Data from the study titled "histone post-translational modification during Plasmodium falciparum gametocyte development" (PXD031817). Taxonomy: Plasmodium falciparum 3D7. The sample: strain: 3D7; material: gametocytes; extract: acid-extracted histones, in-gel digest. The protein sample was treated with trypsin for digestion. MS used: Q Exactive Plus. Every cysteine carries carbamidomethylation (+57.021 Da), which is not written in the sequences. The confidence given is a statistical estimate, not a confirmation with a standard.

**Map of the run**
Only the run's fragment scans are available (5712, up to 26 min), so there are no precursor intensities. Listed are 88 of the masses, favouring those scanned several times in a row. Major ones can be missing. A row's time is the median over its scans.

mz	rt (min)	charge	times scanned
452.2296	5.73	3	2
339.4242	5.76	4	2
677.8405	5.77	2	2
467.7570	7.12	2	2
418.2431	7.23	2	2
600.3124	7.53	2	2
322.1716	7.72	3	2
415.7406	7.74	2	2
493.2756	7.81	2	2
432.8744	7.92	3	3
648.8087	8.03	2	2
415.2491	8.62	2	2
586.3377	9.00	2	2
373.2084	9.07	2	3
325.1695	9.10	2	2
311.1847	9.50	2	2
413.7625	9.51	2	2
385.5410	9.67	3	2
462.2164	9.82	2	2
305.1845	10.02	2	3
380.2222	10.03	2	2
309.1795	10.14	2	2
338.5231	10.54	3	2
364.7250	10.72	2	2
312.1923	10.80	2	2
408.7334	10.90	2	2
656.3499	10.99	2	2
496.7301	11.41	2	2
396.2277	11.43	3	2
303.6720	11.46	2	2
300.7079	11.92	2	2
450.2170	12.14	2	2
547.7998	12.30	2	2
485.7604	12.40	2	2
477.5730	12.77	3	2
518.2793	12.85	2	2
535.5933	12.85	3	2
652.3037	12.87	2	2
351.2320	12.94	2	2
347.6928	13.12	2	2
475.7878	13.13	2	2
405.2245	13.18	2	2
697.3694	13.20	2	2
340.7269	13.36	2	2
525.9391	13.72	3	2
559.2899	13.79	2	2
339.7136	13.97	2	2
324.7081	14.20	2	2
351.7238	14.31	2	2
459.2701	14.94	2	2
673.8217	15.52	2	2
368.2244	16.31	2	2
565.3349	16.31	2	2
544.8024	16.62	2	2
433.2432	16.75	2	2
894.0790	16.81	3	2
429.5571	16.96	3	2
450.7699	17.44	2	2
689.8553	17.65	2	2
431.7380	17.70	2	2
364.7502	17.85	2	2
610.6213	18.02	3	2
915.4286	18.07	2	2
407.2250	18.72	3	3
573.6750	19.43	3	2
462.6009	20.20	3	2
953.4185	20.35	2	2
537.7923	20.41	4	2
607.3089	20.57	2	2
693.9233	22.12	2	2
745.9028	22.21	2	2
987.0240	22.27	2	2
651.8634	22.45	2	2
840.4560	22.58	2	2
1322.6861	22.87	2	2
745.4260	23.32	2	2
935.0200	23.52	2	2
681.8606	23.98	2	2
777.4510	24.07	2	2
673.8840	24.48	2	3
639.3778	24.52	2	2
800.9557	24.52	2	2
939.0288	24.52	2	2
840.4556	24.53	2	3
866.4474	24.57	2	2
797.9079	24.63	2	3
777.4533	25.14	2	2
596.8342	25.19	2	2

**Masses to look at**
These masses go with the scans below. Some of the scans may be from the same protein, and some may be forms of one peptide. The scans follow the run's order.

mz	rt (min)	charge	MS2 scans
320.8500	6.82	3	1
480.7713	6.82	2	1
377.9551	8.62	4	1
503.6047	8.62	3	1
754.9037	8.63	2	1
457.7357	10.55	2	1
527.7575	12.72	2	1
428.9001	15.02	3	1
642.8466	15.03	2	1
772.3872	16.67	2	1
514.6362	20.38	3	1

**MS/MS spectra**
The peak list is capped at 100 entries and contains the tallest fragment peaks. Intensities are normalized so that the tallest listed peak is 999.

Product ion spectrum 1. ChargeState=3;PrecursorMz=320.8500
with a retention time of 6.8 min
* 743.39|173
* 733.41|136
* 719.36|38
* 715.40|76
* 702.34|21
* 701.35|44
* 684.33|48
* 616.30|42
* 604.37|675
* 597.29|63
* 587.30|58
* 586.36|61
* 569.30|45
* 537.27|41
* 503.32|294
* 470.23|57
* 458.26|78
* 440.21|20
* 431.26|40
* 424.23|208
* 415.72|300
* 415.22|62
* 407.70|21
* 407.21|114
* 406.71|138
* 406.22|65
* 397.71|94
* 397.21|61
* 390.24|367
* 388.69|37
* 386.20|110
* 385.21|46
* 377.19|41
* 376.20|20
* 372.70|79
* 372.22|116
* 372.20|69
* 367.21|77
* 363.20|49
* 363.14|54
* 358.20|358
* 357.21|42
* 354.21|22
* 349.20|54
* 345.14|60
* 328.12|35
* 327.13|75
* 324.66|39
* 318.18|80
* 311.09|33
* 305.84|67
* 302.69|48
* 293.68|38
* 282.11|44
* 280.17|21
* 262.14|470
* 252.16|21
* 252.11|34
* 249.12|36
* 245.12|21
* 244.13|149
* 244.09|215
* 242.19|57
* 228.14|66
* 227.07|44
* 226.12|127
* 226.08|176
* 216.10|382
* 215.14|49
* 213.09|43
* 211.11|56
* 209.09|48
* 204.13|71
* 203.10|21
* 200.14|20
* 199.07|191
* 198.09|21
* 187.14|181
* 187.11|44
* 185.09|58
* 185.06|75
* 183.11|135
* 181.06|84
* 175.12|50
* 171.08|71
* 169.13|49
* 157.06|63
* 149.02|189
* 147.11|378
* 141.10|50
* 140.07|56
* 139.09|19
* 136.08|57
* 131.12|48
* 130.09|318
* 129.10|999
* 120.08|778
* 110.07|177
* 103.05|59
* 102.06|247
Candidate sequences:
1. LNETIKDK: 99%
Fragment matches: y1-H2O = 129.10; y5 = 604.37; y2 = 262.14; y1 = 147.11; y3 = 390.24; y6-H2O²⁺ = 358.20; y1-NH3 = 130.09; y7-NH3²⁺ = 415.72; y4 = 503.32; imm. E = 102.06; y7²⁺ = 424.23; y2-H2O = 244.13; y6 = 733.41; y3-H2O = 372.22; int. TIKD = 458.26; y6²⁺ = 367.21; y6-H2O = 715.40; int. NET-H2O = 327.13; b2 = 228.14; y7-H2O²⁺ = 415.22; y5-H2O = 586.36; int. NET = 345.14; b2-NH3 = 211.11; y5²⁺ = 302.69; y3-NH3²⁺ = 187.11; int. IKD = 357.21; y5-H2O²⁺ = 293.68; y2-NH3 = 245.12; y4²⁺ = 252.16; b4-H2O = 440.21; a2 = 200.14

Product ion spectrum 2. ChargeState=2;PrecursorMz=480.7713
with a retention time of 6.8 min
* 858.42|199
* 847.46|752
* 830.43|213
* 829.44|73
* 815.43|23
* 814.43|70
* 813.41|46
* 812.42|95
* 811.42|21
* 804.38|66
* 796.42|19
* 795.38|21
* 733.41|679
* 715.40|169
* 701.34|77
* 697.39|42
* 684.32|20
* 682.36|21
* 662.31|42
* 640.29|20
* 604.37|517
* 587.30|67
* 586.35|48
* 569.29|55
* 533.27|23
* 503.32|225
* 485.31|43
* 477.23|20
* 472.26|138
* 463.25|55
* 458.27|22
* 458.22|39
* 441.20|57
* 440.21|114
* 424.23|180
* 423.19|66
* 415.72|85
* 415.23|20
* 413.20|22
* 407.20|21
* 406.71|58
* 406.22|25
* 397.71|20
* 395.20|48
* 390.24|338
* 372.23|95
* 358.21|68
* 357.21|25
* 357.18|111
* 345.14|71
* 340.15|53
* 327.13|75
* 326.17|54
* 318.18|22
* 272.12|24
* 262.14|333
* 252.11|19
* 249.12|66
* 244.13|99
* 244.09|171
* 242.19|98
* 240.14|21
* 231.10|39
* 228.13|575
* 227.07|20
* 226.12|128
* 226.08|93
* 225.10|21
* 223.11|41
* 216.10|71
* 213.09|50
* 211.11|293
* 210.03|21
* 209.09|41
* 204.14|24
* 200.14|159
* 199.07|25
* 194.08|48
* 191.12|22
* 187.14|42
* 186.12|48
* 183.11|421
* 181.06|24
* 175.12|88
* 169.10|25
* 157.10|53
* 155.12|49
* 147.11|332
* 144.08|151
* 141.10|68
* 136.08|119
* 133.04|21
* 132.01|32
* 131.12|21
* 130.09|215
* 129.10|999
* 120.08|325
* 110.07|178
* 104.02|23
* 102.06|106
The same neutral mass as scan 1, at another charge and at about the same time. Shared peaks include that scan's b2, y1, y2, y3, y4, y5, y6 and y7²⁺.
Candidate sequences:
1. LNETIKDK: 99%
Fragment matches: y1-H2O = 129.10; y7 = 847.46; y6 = 733.41; b2 = 228.13; y5 = 604.37; y3 = 390.24; y2 = 262.14; y1 = 147.11; b2-NH3 = 211.11; y4 = 503.32; y1-NH3 = 130.09; y7-NH3 = 830.43; y7²⁺ = 424.23; int. NE = 244.09; y6-H2O = 715.40; a2 = 200.14; prec-NH3²⁺ = 472.26; b4-H2O = 440.21; b3 = 357.18; imm. E = 102.06; y2-H2O = 244.13; int. IK = 242.19; y3-H2O = 372.23; int. NE-H2O = 226.08; y7-NH3²⁺ = 415.72; int. NET-H2O = 327.13; y7-H2O = 829.44; int. NE-CO = 216.10; int. NET = 345.14; b7 = 814.43; y6-H2O²⁺ = 358.21; b4-NH3 = 441.20; b3-NH3 = 340.15; int. ET-H2O = 213.09; y5-H2O = 586.35; y4-H2O = 485.31; int. ET = 231.10; int. IKD = 357.21; y7-H2O²⁺ = 415.23; b7-H2O = 796.42

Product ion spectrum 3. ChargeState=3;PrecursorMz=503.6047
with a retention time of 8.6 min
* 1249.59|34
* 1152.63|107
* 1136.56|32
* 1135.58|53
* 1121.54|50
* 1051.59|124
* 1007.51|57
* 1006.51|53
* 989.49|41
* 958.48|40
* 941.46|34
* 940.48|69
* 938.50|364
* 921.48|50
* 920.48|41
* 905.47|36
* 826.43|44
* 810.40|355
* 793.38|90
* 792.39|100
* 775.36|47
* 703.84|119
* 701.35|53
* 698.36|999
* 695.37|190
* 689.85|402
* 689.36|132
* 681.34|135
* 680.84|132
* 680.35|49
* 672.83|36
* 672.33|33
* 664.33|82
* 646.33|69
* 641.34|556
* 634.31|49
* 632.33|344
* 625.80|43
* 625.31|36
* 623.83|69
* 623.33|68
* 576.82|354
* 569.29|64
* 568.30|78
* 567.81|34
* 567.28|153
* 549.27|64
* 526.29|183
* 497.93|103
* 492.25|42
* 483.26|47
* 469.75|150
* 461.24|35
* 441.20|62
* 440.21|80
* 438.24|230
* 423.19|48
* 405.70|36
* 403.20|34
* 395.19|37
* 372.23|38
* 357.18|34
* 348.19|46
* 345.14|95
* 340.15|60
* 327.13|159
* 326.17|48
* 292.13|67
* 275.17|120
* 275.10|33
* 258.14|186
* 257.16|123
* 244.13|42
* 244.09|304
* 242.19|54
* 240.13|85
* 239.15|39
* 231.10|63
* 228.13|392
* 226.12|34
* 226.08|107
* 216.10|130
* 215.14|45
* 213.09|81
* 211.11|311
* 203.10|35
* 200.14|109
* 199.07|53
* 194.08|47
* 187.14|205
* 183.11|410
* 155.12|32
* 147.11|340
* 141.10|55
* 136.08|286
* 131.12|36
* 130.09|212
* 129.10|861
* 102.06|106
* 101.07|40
Against scan 1, this peptide measures about 548.26 Da heavier. Recurring here: scan 1's b2 and y1. Shifted by that mass, divided by the ion's charge: scan 1's y2 to 810.40 (y6 here), y3 to 938.50 (y7 here), y4 to 1051.59 (y8 here), y4²⁺ to 526.29 (y8²⁺ here), y5 to 1152.63 (y9 here).
Candidate sequences:
1. LNETIKDKEYQK: 99%
Fragment matches: y11²⁺ = 698.36; y1-H2O = 129.10; y10²⁺ = 641.34; y11-NH3²⁺ = 689.85; b2 = 228.13; y7 = 938.50; y6 = 810.40; y9²⁺ = 576.82; y10-H2O²⁺ = 632.33; y1 = 147.11; b2-NH3 = 211.11; int. NE = 244.09; imm. Y = 136.08; y3 = 438.24; y1-NH3 = 130.09; int. TI-CO = 187.14; y5 = 695.37; y2-NH3 = 258.14; y8²⁺ = 526.29; int. NET-H2O = 327.13; y4 = 567.28; y7²⁺ = 469.75; y11-H2O²⁺ = 689.36; int. NE-CO = 216.10; y8 = 1051.59; y2-H2O = 257.16; y2 = 275.17; a2 = 200.14; y9 = 1152.63; int. NE-H2O = 226.08; imm. E = 102.06; prec-NH3³⁺ = 497.93; y6-H2O = 792.39; int. NET = 345.14; y6-NH3 = 793.38; int. ET-H2O = 213.09; b4-H2O = 440.21; y9-NH3²⁺ = 568.30; int. YQ = 292.13; y4-H2O = 549.27; int. ET = 231.10; b4-NH3 = 441.20; b3-NH3 = 340.15; int. IK = 242.19; y5²⁺ = 348.19; int. TI = 215.14; int. KD = 244.13; y7-H2O = 920.48; imm. Q = 101.07; int. KDK = 372.23; y6²⁺ = 405.70; y7-NH3²⁺ = 461.24; int. ET-CO = 203.10; y9-H2O²⁺ = 567.81; b3 = 357.18

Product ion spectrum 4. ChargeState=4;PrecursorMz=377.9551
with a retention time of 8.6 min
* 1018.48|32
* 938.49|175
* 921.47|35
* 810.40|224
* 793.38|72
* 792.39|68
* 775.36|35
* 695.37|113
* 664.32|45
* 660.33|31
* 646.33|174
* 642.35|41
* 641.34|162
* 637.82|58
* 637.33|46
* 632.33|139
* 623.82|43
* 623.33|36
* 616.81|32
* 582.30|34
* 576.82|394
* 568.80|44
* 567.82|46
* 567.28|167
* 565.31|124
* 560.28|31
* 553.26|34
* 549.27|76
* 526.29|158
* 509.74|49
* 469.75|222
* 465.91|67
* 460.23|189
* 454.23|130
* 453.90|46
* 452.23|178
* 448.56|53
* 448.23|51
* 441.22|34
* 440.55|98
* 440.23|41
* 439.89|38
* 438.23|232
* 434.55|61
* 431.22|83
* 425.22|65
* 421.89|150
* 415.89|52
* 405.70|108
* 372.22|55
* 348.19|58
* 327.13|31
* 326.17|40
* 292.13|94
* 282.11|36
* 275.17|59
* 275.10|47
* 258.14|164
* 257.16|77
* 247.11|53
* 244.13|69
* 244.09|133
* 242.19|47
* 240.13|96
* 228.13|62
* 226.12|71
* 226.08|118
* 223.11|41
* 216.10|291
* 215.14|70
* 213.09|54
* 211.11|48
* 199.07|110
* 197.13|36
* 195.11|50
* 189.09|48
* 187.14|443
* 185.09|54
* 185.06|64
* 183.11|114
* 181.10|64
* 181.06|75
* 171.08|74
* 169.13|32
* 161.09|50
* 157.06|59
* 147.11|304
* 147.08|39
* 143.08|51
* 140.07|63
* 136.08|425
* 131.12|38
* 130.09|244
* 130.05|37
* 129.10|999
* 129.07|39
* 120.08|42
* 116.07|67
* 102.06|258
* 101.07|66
Same neutral mass as scan 3, in a different charge state and at about the same time. Shared peaks include scan 3's y5²⁺, y6, y6²⁺, y7, y7²⁺, y8²⁺, y9²⁺ and y10²⁺.
Candidate sequences:
1. LNETIKDKEYQK: 99%
Fragment matches: y1-H2O = 129.10; imm. Y = 136.08; y9²⁺ = 576.82; y1 = 147.11; imm. E = 102.06; y1-NH3 = 130.09; y3 = 438.23; y6 = 810.40; y7²⁺ = 469.75; y7 = 938.49; y4 = 567.28; y2-NH3 = 258.14; y10²⁺ = 641.34; y8²⁺ = 526.29; y10-H2O²⁺ = 632.33; y5 = 695.37; y6²⁺ = 405.70; y2-H2O = 257.16; y4-H2O = 549.27; y6-H2O = 792.39; y11³⁺ = 465.91; imm. Q = 101.07; b2 = 228.13; y2 = 275.17; y5²⁺ = 348.19; int. KDK = 372.22; b2-NH3 = 211.11; y9-H2O²⁺ = 567.82; y7-NH3 = 921.47

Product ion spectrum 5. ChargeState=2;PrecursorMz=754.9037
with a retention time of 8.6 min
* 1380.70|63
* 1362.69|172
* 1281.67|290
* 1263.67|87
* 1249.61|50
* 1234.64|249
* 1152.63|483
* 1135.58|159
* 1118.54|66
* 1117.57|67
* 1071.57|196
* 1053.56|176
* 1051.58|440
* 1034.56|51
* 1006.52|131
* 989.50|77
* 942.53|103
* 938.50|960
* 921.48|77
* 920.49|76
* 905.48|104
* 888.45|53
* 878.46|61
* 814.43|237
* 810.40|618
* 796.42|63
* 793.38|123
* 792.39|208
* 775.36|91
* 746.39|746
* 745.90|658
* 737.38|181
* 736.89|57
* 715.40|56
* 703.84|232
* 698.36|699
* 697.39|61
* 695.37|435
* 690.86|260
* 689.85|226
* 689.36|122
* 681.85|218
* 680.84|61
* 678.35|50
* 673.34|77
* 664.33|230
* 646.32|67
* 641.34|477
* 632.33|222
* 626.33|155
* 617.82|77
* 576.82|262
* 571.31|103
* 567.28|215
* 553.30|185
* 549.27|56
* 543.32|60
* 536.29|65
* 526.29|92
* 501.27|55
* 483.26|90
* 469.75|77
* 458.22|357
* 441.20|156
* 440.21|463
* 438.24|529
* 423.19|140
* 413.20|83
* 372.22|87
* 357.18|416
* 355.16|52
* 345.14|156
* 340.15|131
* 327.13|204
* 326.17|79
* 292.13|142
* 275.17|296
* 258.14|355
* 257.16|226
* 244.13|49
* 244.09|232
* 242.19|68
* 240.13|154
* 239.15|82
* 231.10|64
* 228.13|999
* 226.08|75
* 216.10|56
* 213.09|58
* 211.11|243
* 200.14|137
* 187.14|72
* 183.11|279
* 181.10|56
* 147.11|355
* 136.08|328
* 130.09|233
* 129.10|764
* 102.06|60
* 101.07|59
Same neutral mass as scan 3, in a different charge state and at about the same time. The peaks in common include that scan's y7, y7²⁺, y8, y8²⁺, y9, y9²⁺, y10²⁺ and y11²⁺.
Candidate sequences:
1. LNETIKDKEYQK: 99%
Fragment matches: b2 = 228.13; y7 = 938.50; y1-H2O = 129.10; prec-NH3²⁺ = 746.39; y11²⁺ = 698.36; prec-H2O²⁺ = 745.90; y6 = 810.40; y3 = 438.24; y9 = 1152.63; y10²⁺ = 641.34; b4-H2O = 440.21; y8 = 1051.58; y5 = 695.37; b3 = 357.18; b4 = 458.22; y1 = 147.11; y2-NH3 = 258.14; imm. Y = 136.08; y2 = 275.17; y10 = 1281.67; y9²⁺ = 576.82; b10 = 1234.64; b2-NH3 = 211.11; b7 = 814.43; y1-NH3 = 130.09; int. NE = 244.09; y2-H2O = 257.16; y11-NH3²⁺ = 689.85; y10-H2O²⁺ = 632.33; b11²⁺ = 681.85; y4 = 567.28; y6-H2O = 792.39; int. NET-H2O = 327.13; b9 = 1071.57; b5-H2O = 553.30; b9-H2O = 1053.56; b11 = 1362.69; int. NET = 345.14; b4-NH3 = 441.20; int. YQ = 292.13; a2 = 200.14; b3-NH3 = 340.15; y6-NH3 = 793.38; y11-H2O²⁺ = 689.36; b8 = 942.53; b5 = 571.31; y8²⁺ = 526.29; int. KDK = 372.22; y10-H2O = 1263.67; b11-NH3²⁺ = 673.34; y7-NH3 = 921.48; y7²⁺ = 469.75; b10²⁺ = 617.82; y7-H2O = 920.49; int. NE-H2O = 226.08; int. IK = 242.19; b9²⁺ = 536.29; int. ET = 231.10; b7-H2O = 796.42; imm. E = 102.06; imm. Q = 101.07; int. ET-H2O = 213.09; int. NE-CO = 216.10; y4-H2O = 549.27; int. KDKE = 501.27; y8-NH3 = 1034.56; y5-NH3 = 678.35; int. KD = 244.13

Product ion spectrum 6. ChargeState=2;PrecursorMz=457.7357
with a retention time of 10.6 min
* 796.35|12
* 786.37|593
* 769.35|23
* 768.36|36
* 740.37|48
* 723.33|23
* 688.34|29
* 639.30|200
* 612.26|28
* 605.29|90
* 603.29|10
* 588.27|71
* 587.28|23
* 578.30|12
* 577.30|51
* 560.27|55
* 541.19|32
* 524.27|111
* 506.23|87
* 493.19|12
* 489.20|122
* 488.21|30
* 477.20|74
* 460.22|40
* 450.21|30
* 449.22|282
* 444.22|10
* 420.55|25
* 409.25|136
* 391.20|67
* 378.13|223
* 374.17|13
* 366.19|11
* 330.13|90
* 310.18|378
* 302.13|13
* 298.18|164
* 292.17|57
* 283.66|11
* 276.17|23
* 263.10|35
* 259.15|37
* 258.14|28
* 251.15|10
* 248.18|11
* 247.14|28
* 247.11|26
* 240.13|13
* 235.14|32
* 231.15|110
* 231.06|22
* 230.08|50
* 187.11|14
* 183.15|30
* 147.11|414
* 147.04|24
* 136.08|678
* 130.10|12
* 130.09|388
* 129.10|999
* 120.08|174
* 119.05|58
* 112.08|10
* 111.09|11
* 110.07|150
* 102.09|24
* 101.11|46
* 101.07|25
Candidate sequences:
1. KFDDVYK: 99%
Fragment matches: y1-H2O = 129.10; imm. Y = 136.08; y6 = 786.37; y1 = 147.11; y1-NH3 = 130.09; y2 = 310.18; prec-NH3²⁺ = 449.22; int. FDD = 378.13; y5 = 639.30; imm. F = 120.08; y3 = 409.25; b4-NH3 = 489.20; y4 = 524.27; int. DDV = 330.13; b5 = 605.29; b4 = 506.23; int. FDDV = 477.20; b5-NH3 = 588.27; b3 = 391.20; y2-H2O = 292.17; a5 = 577.30; a6 = 740.37; a1 = 101.11; b2-NH3 = 259.15; b6 = 768.36; int. FD = 263.10; b4-H2O = 488.21; b5-H2O = 587.28; b2 = 276.17; y6-NH3 = 769.35; int. DD = 231.06; b3-NH3 = 374.17; int. DDVY = 493.19; a2 = 248.18

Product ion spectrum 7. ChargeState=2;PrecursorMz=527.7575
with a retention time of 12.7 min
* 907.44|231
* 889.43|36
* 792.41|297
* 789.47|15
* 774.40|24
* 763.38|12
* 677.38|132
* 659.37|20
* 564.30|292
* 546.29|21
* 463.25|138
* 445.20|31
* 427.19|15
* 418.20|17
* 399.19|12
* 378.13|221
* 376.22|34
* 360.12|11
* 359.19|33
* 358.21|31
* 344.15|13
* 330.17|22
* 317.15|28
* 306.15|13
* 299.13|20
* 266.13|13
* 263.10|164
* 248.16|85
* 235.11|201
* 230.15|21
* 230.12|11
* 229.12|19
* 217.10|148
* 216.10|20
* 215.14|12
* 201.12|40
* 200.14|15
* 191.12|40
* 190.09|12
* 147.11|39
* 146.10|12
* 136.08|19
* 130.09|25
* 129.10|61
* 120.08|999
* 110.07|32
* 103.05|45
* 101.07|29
Candidate sequences:
1. FDDLTSQTK: 99%
Fragment matches: imm. F = 120.08; y7 = 792.41; y5 = 564.30; y8 = 907.44; b3 = 378.13; a2 = 235.11; b2 = 263.10; y4 = 463.25; y6 = 677.38; y2 = 248.16; y1-H2O = 129.10; int. DL-CO = 201.12; y1 = 147.11; y8-H2O = 889.43; y3 = 376.22; y3-NH3 = 359.19; y3-H2O = 358.21; int. DDLT = 445.20; imm. Q = 101.07; int. TSQ = 317.15; y1-NH3 = 130.09; y7-H2O = 774.40; int. DLT = 330.17; y5-H2O = 546.29; y2-H2O = 230.15; int. SQ = 216.10; y6-H2O = 659.37; int. TSQ-H2O = 299.13; int. DL = 229.12; int. TSQT = 418.20; int. DDL = 344.15; int. LT = 215.14; int. QT = 230.12; b3-H2O = 360.12

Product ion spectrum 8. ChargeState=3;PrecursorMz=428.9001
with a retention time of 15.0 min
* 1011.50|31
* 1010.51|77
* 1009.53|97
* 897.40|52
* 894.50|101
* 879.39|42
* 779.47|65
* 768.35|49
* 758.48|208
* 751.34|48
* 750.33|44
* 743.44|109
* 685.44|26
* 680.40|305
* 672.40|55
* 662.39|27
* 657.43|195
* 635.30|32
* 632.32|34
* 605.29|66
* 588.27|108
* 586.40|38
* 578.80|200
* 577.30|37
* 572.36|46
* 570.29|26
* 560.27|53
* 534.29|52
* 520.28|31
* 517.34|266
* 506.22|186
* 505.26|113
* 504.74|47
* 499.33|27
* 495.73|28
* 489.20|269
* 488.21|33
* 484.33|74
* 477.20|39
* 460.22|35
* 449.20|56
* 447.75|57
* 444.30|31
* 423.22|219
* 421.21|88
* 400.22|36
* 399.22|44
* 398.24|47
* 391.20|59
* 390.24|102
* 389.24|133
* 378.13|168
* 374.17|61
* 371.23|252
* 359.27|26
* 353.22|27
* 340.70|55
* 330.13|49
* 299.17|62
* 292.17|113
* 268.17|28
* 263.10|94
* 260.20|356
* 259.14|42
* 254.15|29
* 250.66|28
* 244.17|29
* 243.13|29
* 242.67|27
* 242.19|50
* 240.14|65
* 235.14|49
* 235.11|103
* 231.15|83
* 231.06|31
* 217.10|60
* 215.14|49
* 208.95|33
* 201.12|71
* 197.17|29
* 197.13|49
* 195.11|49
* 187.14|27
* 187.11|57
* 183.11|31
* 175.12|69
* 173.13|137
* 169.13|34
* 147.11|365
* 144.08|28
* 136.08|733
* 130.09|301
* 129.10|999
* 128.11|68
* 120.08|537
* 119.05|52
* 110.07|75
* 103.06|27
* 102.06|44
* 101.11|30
Compared with scan 6, this peptide measures about 370.22 Da heavier. Recurring here: that scan's b3, b4, b5, b6 and y1. Moved by the same mass: that scan's y2 to 680.40 (y5 here), y3 to 779.47 (y6 here), y4 to 894.50 (y7 here), y5 to 1009.53 (y8 here).
Candidate sequences:
1. KFDDVYKELK: 99%
Fragment matches: y1-H2O = 129.10; imm. Y = 136.08; imm. F = 120.08; y1 = 147.11; y2 = 260.20; y5 = 680.40; y1-NH3 = 130.09; b4-NH3 = 489.20; y4 = 517.34; y3-H2O = 371.23; prec-NH3³⁺ = 423.22; y9²⁺ = 578.80; b4 = 506.22; int. FDD = 378.13; y3 = 389.24; y8²⁺ = 505.26; int. YK = 292.17; b5-NH3 = 588.27; int. FD-CO = 235.11; y6²⁺ = 390.24; y7 = 894.50; y8 = 1009.53; int. FD = 263.10; int. YKE = 421.21; b5 = 605.29; y6 = 779.47; b3-NH3 = 374.17; b3 = 391.20; y7²⁺ = 447.75; y5²⁺ = 340.70; int. YKEL = 534.29; y2-H2O = 242.19; b6 = 768.35; int. EL-CO = 215.14; int. DDV = 330.13; b6-NH3 = 751.34; b8-NH3²⁺ = 504.74; imm. E = 102.06; b2-NH3 = 259.14; int. FDDV = 477.20; a5 = 577.30; b4-H2O = 488.21; int. DD = 231.06; int. VYKE = 520.28; a1 = 101.11; int. EL = 243.13; y4-NH3²⁺ = 250.66; y4-H2O = 499.33; y5-H2O = 662.39; y9-NH3²⁺ = 570.29

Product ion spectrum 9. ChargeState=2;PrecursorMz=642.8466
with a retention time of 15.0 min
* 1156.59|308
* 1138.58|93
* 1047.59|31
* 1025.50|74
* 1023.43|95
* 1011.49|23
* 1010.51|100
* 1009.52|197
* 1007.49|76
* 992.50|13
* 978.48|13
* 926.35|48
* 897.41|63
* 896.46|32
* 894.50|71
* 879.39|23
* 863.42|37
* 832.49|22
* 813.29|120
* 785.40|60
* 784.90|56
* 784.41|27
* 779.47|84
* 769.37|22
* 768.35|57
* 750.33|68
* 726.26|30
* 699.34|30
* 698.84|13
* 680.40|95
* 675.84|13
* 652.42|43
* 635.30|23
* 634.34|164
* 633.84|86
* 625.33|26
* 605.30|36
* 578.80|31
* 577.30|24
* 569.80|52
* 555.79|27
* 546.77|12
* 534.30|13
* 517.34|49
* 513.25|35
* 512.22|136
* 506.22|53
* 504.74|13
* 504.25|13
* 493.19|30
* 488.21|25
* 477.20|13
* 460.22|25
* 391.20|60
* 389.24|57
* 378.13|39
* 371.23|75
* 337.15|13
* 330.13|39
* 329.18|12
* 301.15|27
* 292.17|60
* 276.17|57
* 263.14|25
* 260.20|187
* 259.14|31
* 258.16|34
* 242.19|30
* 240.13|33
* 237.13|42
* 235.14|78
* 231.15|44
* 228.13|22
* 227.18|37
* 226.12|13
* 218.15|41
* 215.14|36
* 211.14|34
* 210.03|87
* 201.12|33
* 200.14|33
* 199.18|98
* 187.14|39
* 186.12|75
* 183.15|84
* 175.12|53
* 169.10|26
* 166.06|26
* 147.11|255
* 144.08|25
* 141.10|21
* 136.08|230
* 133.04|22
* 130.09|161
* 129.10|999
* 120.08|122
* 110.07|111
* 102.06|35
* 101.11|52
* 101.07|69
The same neutral mass as scan 8, at another charge and at about the same time. The peaks in common include scan 8's y2, y3, y4, y5, y6, y7, y8 and y9²⁺.
Candidate sequences:
1. KFDDVYKELK: 99%
Fragment matches: y1-H2O = 129.10; y9 = 1156.59; y1 = 147.11; imm. Y = 136.08; y8 = 1009.52; y2 = 260.20; prec-NH3²⁺ = 634.34; y1-NH3 = 130.09; imm. F = 120.08; y5 = 680.40; b9 = 1138.58; prec-H2O²⁺ = 633.84; y6 = 779.47; int. VY-CO = 235.14; b8-H2O = 1007.49; y3-H2O = 371.23; b8 = 1025.50; y7 = 894.50; b3 = 391.20; int. YK = 292.17; y3 = 389.24; b6 = 768.35; b2 = 276.17; b4 = 506.22; a1 = 101.11; b9²⁺ = 569.80; y4 = 517.34; int. DDV = 330.13; int. FDD = 378.13; b5 = 605.30; b8²⁺ = 513.25; imm. E = 102.06; b2-H2O = 258.16; b7 = 896.46; b2-NH3 = 259.14; y9²⁺ = 578.80; y2-H2O = 242.19; int. DDVY = 493.19; b4-H2O = 488.21; int. VY = 263.14; a5 = 577.30; b8-NH3²⁺ = 504.74; int. FDDV = 477.20; y8-NH3 = 992.50; b8-H2O²⁺ = 504.25; int. YKEL = 534.30

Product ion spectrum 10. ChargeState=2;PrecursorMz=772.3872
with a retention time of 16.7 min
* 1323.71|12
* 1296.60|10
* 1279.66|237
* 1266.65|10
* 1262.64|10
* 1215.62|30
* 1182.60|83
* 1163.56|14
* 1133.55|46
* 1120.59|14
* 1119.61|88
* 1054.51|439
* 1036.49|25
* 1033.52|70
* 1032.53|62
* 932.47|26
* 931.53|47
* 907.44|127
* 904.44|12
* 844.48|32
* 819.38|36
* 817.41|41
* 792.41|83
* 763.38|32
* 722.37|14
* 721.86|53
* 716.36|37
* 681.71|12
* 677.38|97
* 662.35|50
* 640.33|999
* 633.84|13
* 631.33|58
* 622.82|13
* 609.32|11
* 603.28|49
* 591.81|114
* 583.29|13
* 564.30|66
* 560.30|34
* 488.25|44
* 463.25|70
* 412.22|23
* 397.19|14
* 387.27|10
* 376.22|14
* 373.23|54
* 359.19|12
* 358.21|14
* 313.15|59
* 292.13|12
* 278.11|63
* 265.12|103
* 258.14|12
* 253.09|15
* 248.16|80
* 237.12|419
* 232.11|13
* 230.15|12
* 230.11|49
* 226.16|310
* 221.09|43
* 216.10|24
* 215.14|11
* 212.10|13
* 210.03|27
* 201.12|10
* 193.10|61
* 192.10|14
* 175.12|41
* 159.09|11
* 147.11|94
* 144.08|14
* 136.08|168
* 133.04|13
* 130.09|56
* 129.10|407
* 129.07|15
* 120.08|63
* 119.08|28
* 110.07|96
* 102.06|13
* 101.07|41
Relative to scan 7, this peptide measures about 489.26 Da heavier. The peaks in common include that scan's y1, y2, y3, y4, y5, y6, y7 and y8.
Candidate sequences:
1. TYPKFDDLTSQTK: 99%
Fragment matches: y11²⁺ = 640.33; y9 = 1054.51; a2 = 237.12; y1-H2O = 129.10; int. PK = 226.16; y11 = 1279.66; imm. Y = 136.08; y8 = 907.44; y10²⁺ = 591.81; b2 = 265.12; y6 = 677.38; y1 = 147.11; y7 = 792.41; y10 = 1182.60; y2 = 248.16; y4 = 463.25; y5 = 564.30; imm. F = 120.08; y11-H2O²⁺ = 631.33; y1-NH3 = 130.09; int. PKF = 373.23; y12²⁺ = 721.86; int. QT = 230.11; int. PKFDD = 603.28; int. PKFD = 488.25; imm. Q = 101.07; int. PKFDDL = 716.36; prec-H2O²⁺ = 763.38; y9-H2O = 1036.49; int. SQ = 216.10; y3 = 376.22; y3-H2O = 358.21; int. QT-H2O = 212.10; y10-NH3²⁺ = 583.29; y3-NH3 = 359.19; y2-H2O = 230.15; int. LT = 215.14; y11-NH3 = 1262.64

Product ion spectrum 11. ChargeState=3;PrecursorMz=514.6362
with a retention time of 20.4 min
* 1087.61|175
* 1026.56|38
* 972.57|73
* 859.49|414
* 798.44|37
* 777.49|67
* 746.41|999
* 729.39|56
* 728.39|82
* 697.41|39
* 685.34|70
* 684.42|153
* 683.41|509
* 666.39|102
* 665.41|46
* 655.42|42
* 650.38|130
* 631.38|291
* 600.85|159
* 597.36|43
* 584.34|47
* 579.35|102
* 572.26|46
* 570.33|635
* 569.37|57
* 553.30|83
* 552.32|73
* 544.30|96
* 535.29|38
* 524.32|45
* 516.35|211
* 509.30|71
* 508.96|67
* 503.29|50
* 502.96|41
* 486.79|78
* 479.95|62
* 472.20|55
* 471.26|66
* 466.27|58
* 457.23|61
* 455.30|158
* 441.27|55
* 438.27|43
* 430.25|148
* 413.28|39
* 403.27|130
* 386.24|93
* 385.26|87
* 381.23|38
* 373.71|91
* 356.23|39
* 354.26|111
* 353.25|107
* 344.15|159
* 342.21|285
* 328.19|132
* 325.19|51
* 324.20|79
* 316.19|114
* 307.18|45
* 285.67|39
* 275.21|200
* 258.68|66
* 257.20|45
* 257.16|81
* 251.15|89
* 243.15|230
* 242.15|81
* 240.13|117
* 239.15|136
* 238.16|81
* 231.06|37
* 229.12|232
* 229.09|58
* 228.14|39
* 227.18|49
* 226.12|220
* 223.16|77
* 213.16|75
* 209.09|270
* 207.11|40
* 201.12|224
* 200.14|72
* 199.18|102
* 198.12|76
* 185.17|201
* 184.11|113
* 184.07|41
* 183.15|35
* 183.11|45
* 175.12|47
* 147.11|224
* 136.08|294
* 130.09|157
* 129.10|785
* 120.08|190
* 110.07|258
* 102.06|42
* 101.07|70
Candidate sequences:
1. NKVIDILDDIQKK: 99%
Fragment matches: y6 = 746.41; y1-H2O = 129.10; b5 = 570.33; b6 = 683.41; y7 = 859.49; y5 = 631.38; b3 = 342.21; int. ID = 229.12; b2 = 243.15; y1 = 147.11; int. ID-CO = 201.12; b2-NH3 = 226.12; y4 = 516.35; int. VI-CO = 185.17; y2 = 275.21; y9 = 1087.61; y10²⁺ = 600.85; int. LDD = 344.15; b4 = 455.30; y1-NH3 = 130.09; y7²⁺ = 430.25; int. VID = 328.19; y3 = 403.27; y11²⁺ = 650.38; y5²⁺ = 316.19; int. IL-CO = 199.18; b6-NH3 = 666.39; y9²⁺ = 544.30; y3-NH3 = 386.24; y6²⁺ = 373.71; y3-H2O = 385.26; b5-NH3 = 553.30; y6-H2O = 728.39; int. IQ = 242.15; int. QK = 257.16; b3-H2O = 324.20; y8²⁺ = 486.79; int. VI = 213.16; y8 = 972.57; b5-H2O = 552.32; prec-NH3³⁺ 13C = 509.30; imm. Q = 101.07; prec-NH3³⁺ = 508.96; y4²⁺ = 258.68; int. VIDI = 441.27; b3-NH3 = 325.19; int. IL = 227.18; b6-H2O = 665.41; y2-H2O = 257.20; b4-NH3 = 438.27; b5²⁺ = 285.67; int. DD = 231.06

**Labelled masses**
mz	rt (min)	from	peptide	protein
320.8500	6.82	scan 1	LNETIKDK	Osmiophilic body protein G377 (Q8I4T3)
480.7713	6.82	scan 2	LNETIKDK	Osmiophilic body protein G377 (Q8I4T3)
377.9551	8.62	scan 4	LNETIKDKEYQK	Osmiophilic body protein G377 (Q8I4T3)
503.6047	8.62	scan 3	LNETIKDKEYQK	Osmiophilic body protein G377 (Q8I4T3)
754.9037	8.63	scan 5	LNETIKDKEYQK	Osmiophilic body protein G377 (Q8I4T3)
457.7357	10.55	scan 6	KFDDVYK	Osmiophilic body protein G377 (Q8I4T3)
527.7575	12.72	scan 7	FDDLTSQTK	Osmiophilic body protein G377 (Q8I4T3)
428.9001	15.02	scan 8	KFDDVYKELK	Osmiophilic body protein G377 (Q8I4T3)
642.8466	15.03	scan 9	KFDDVYKELK	Osmiophilic body protein G377 (Q8I4T3)
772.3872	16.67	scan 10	TYPKFDDLTSQTK	Osmiophilic body protein G377 (Q8I4T3)
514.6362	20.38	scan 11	NKVIDILDDIQKK	Osmiophilic body protein G377 (Q8I4T3)

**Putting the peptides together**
- Scans 1, 2, 3, 4, 5, 6, 7, 8, 9, 10 and 11: 7 peptides of Osmiophilic body protein G377 (PF3D7_1250100, Q8I4T3). These scans cover residues 1120-1129, 1132-1144, 1154-1165 and 1172-1184 of its 3119 residues.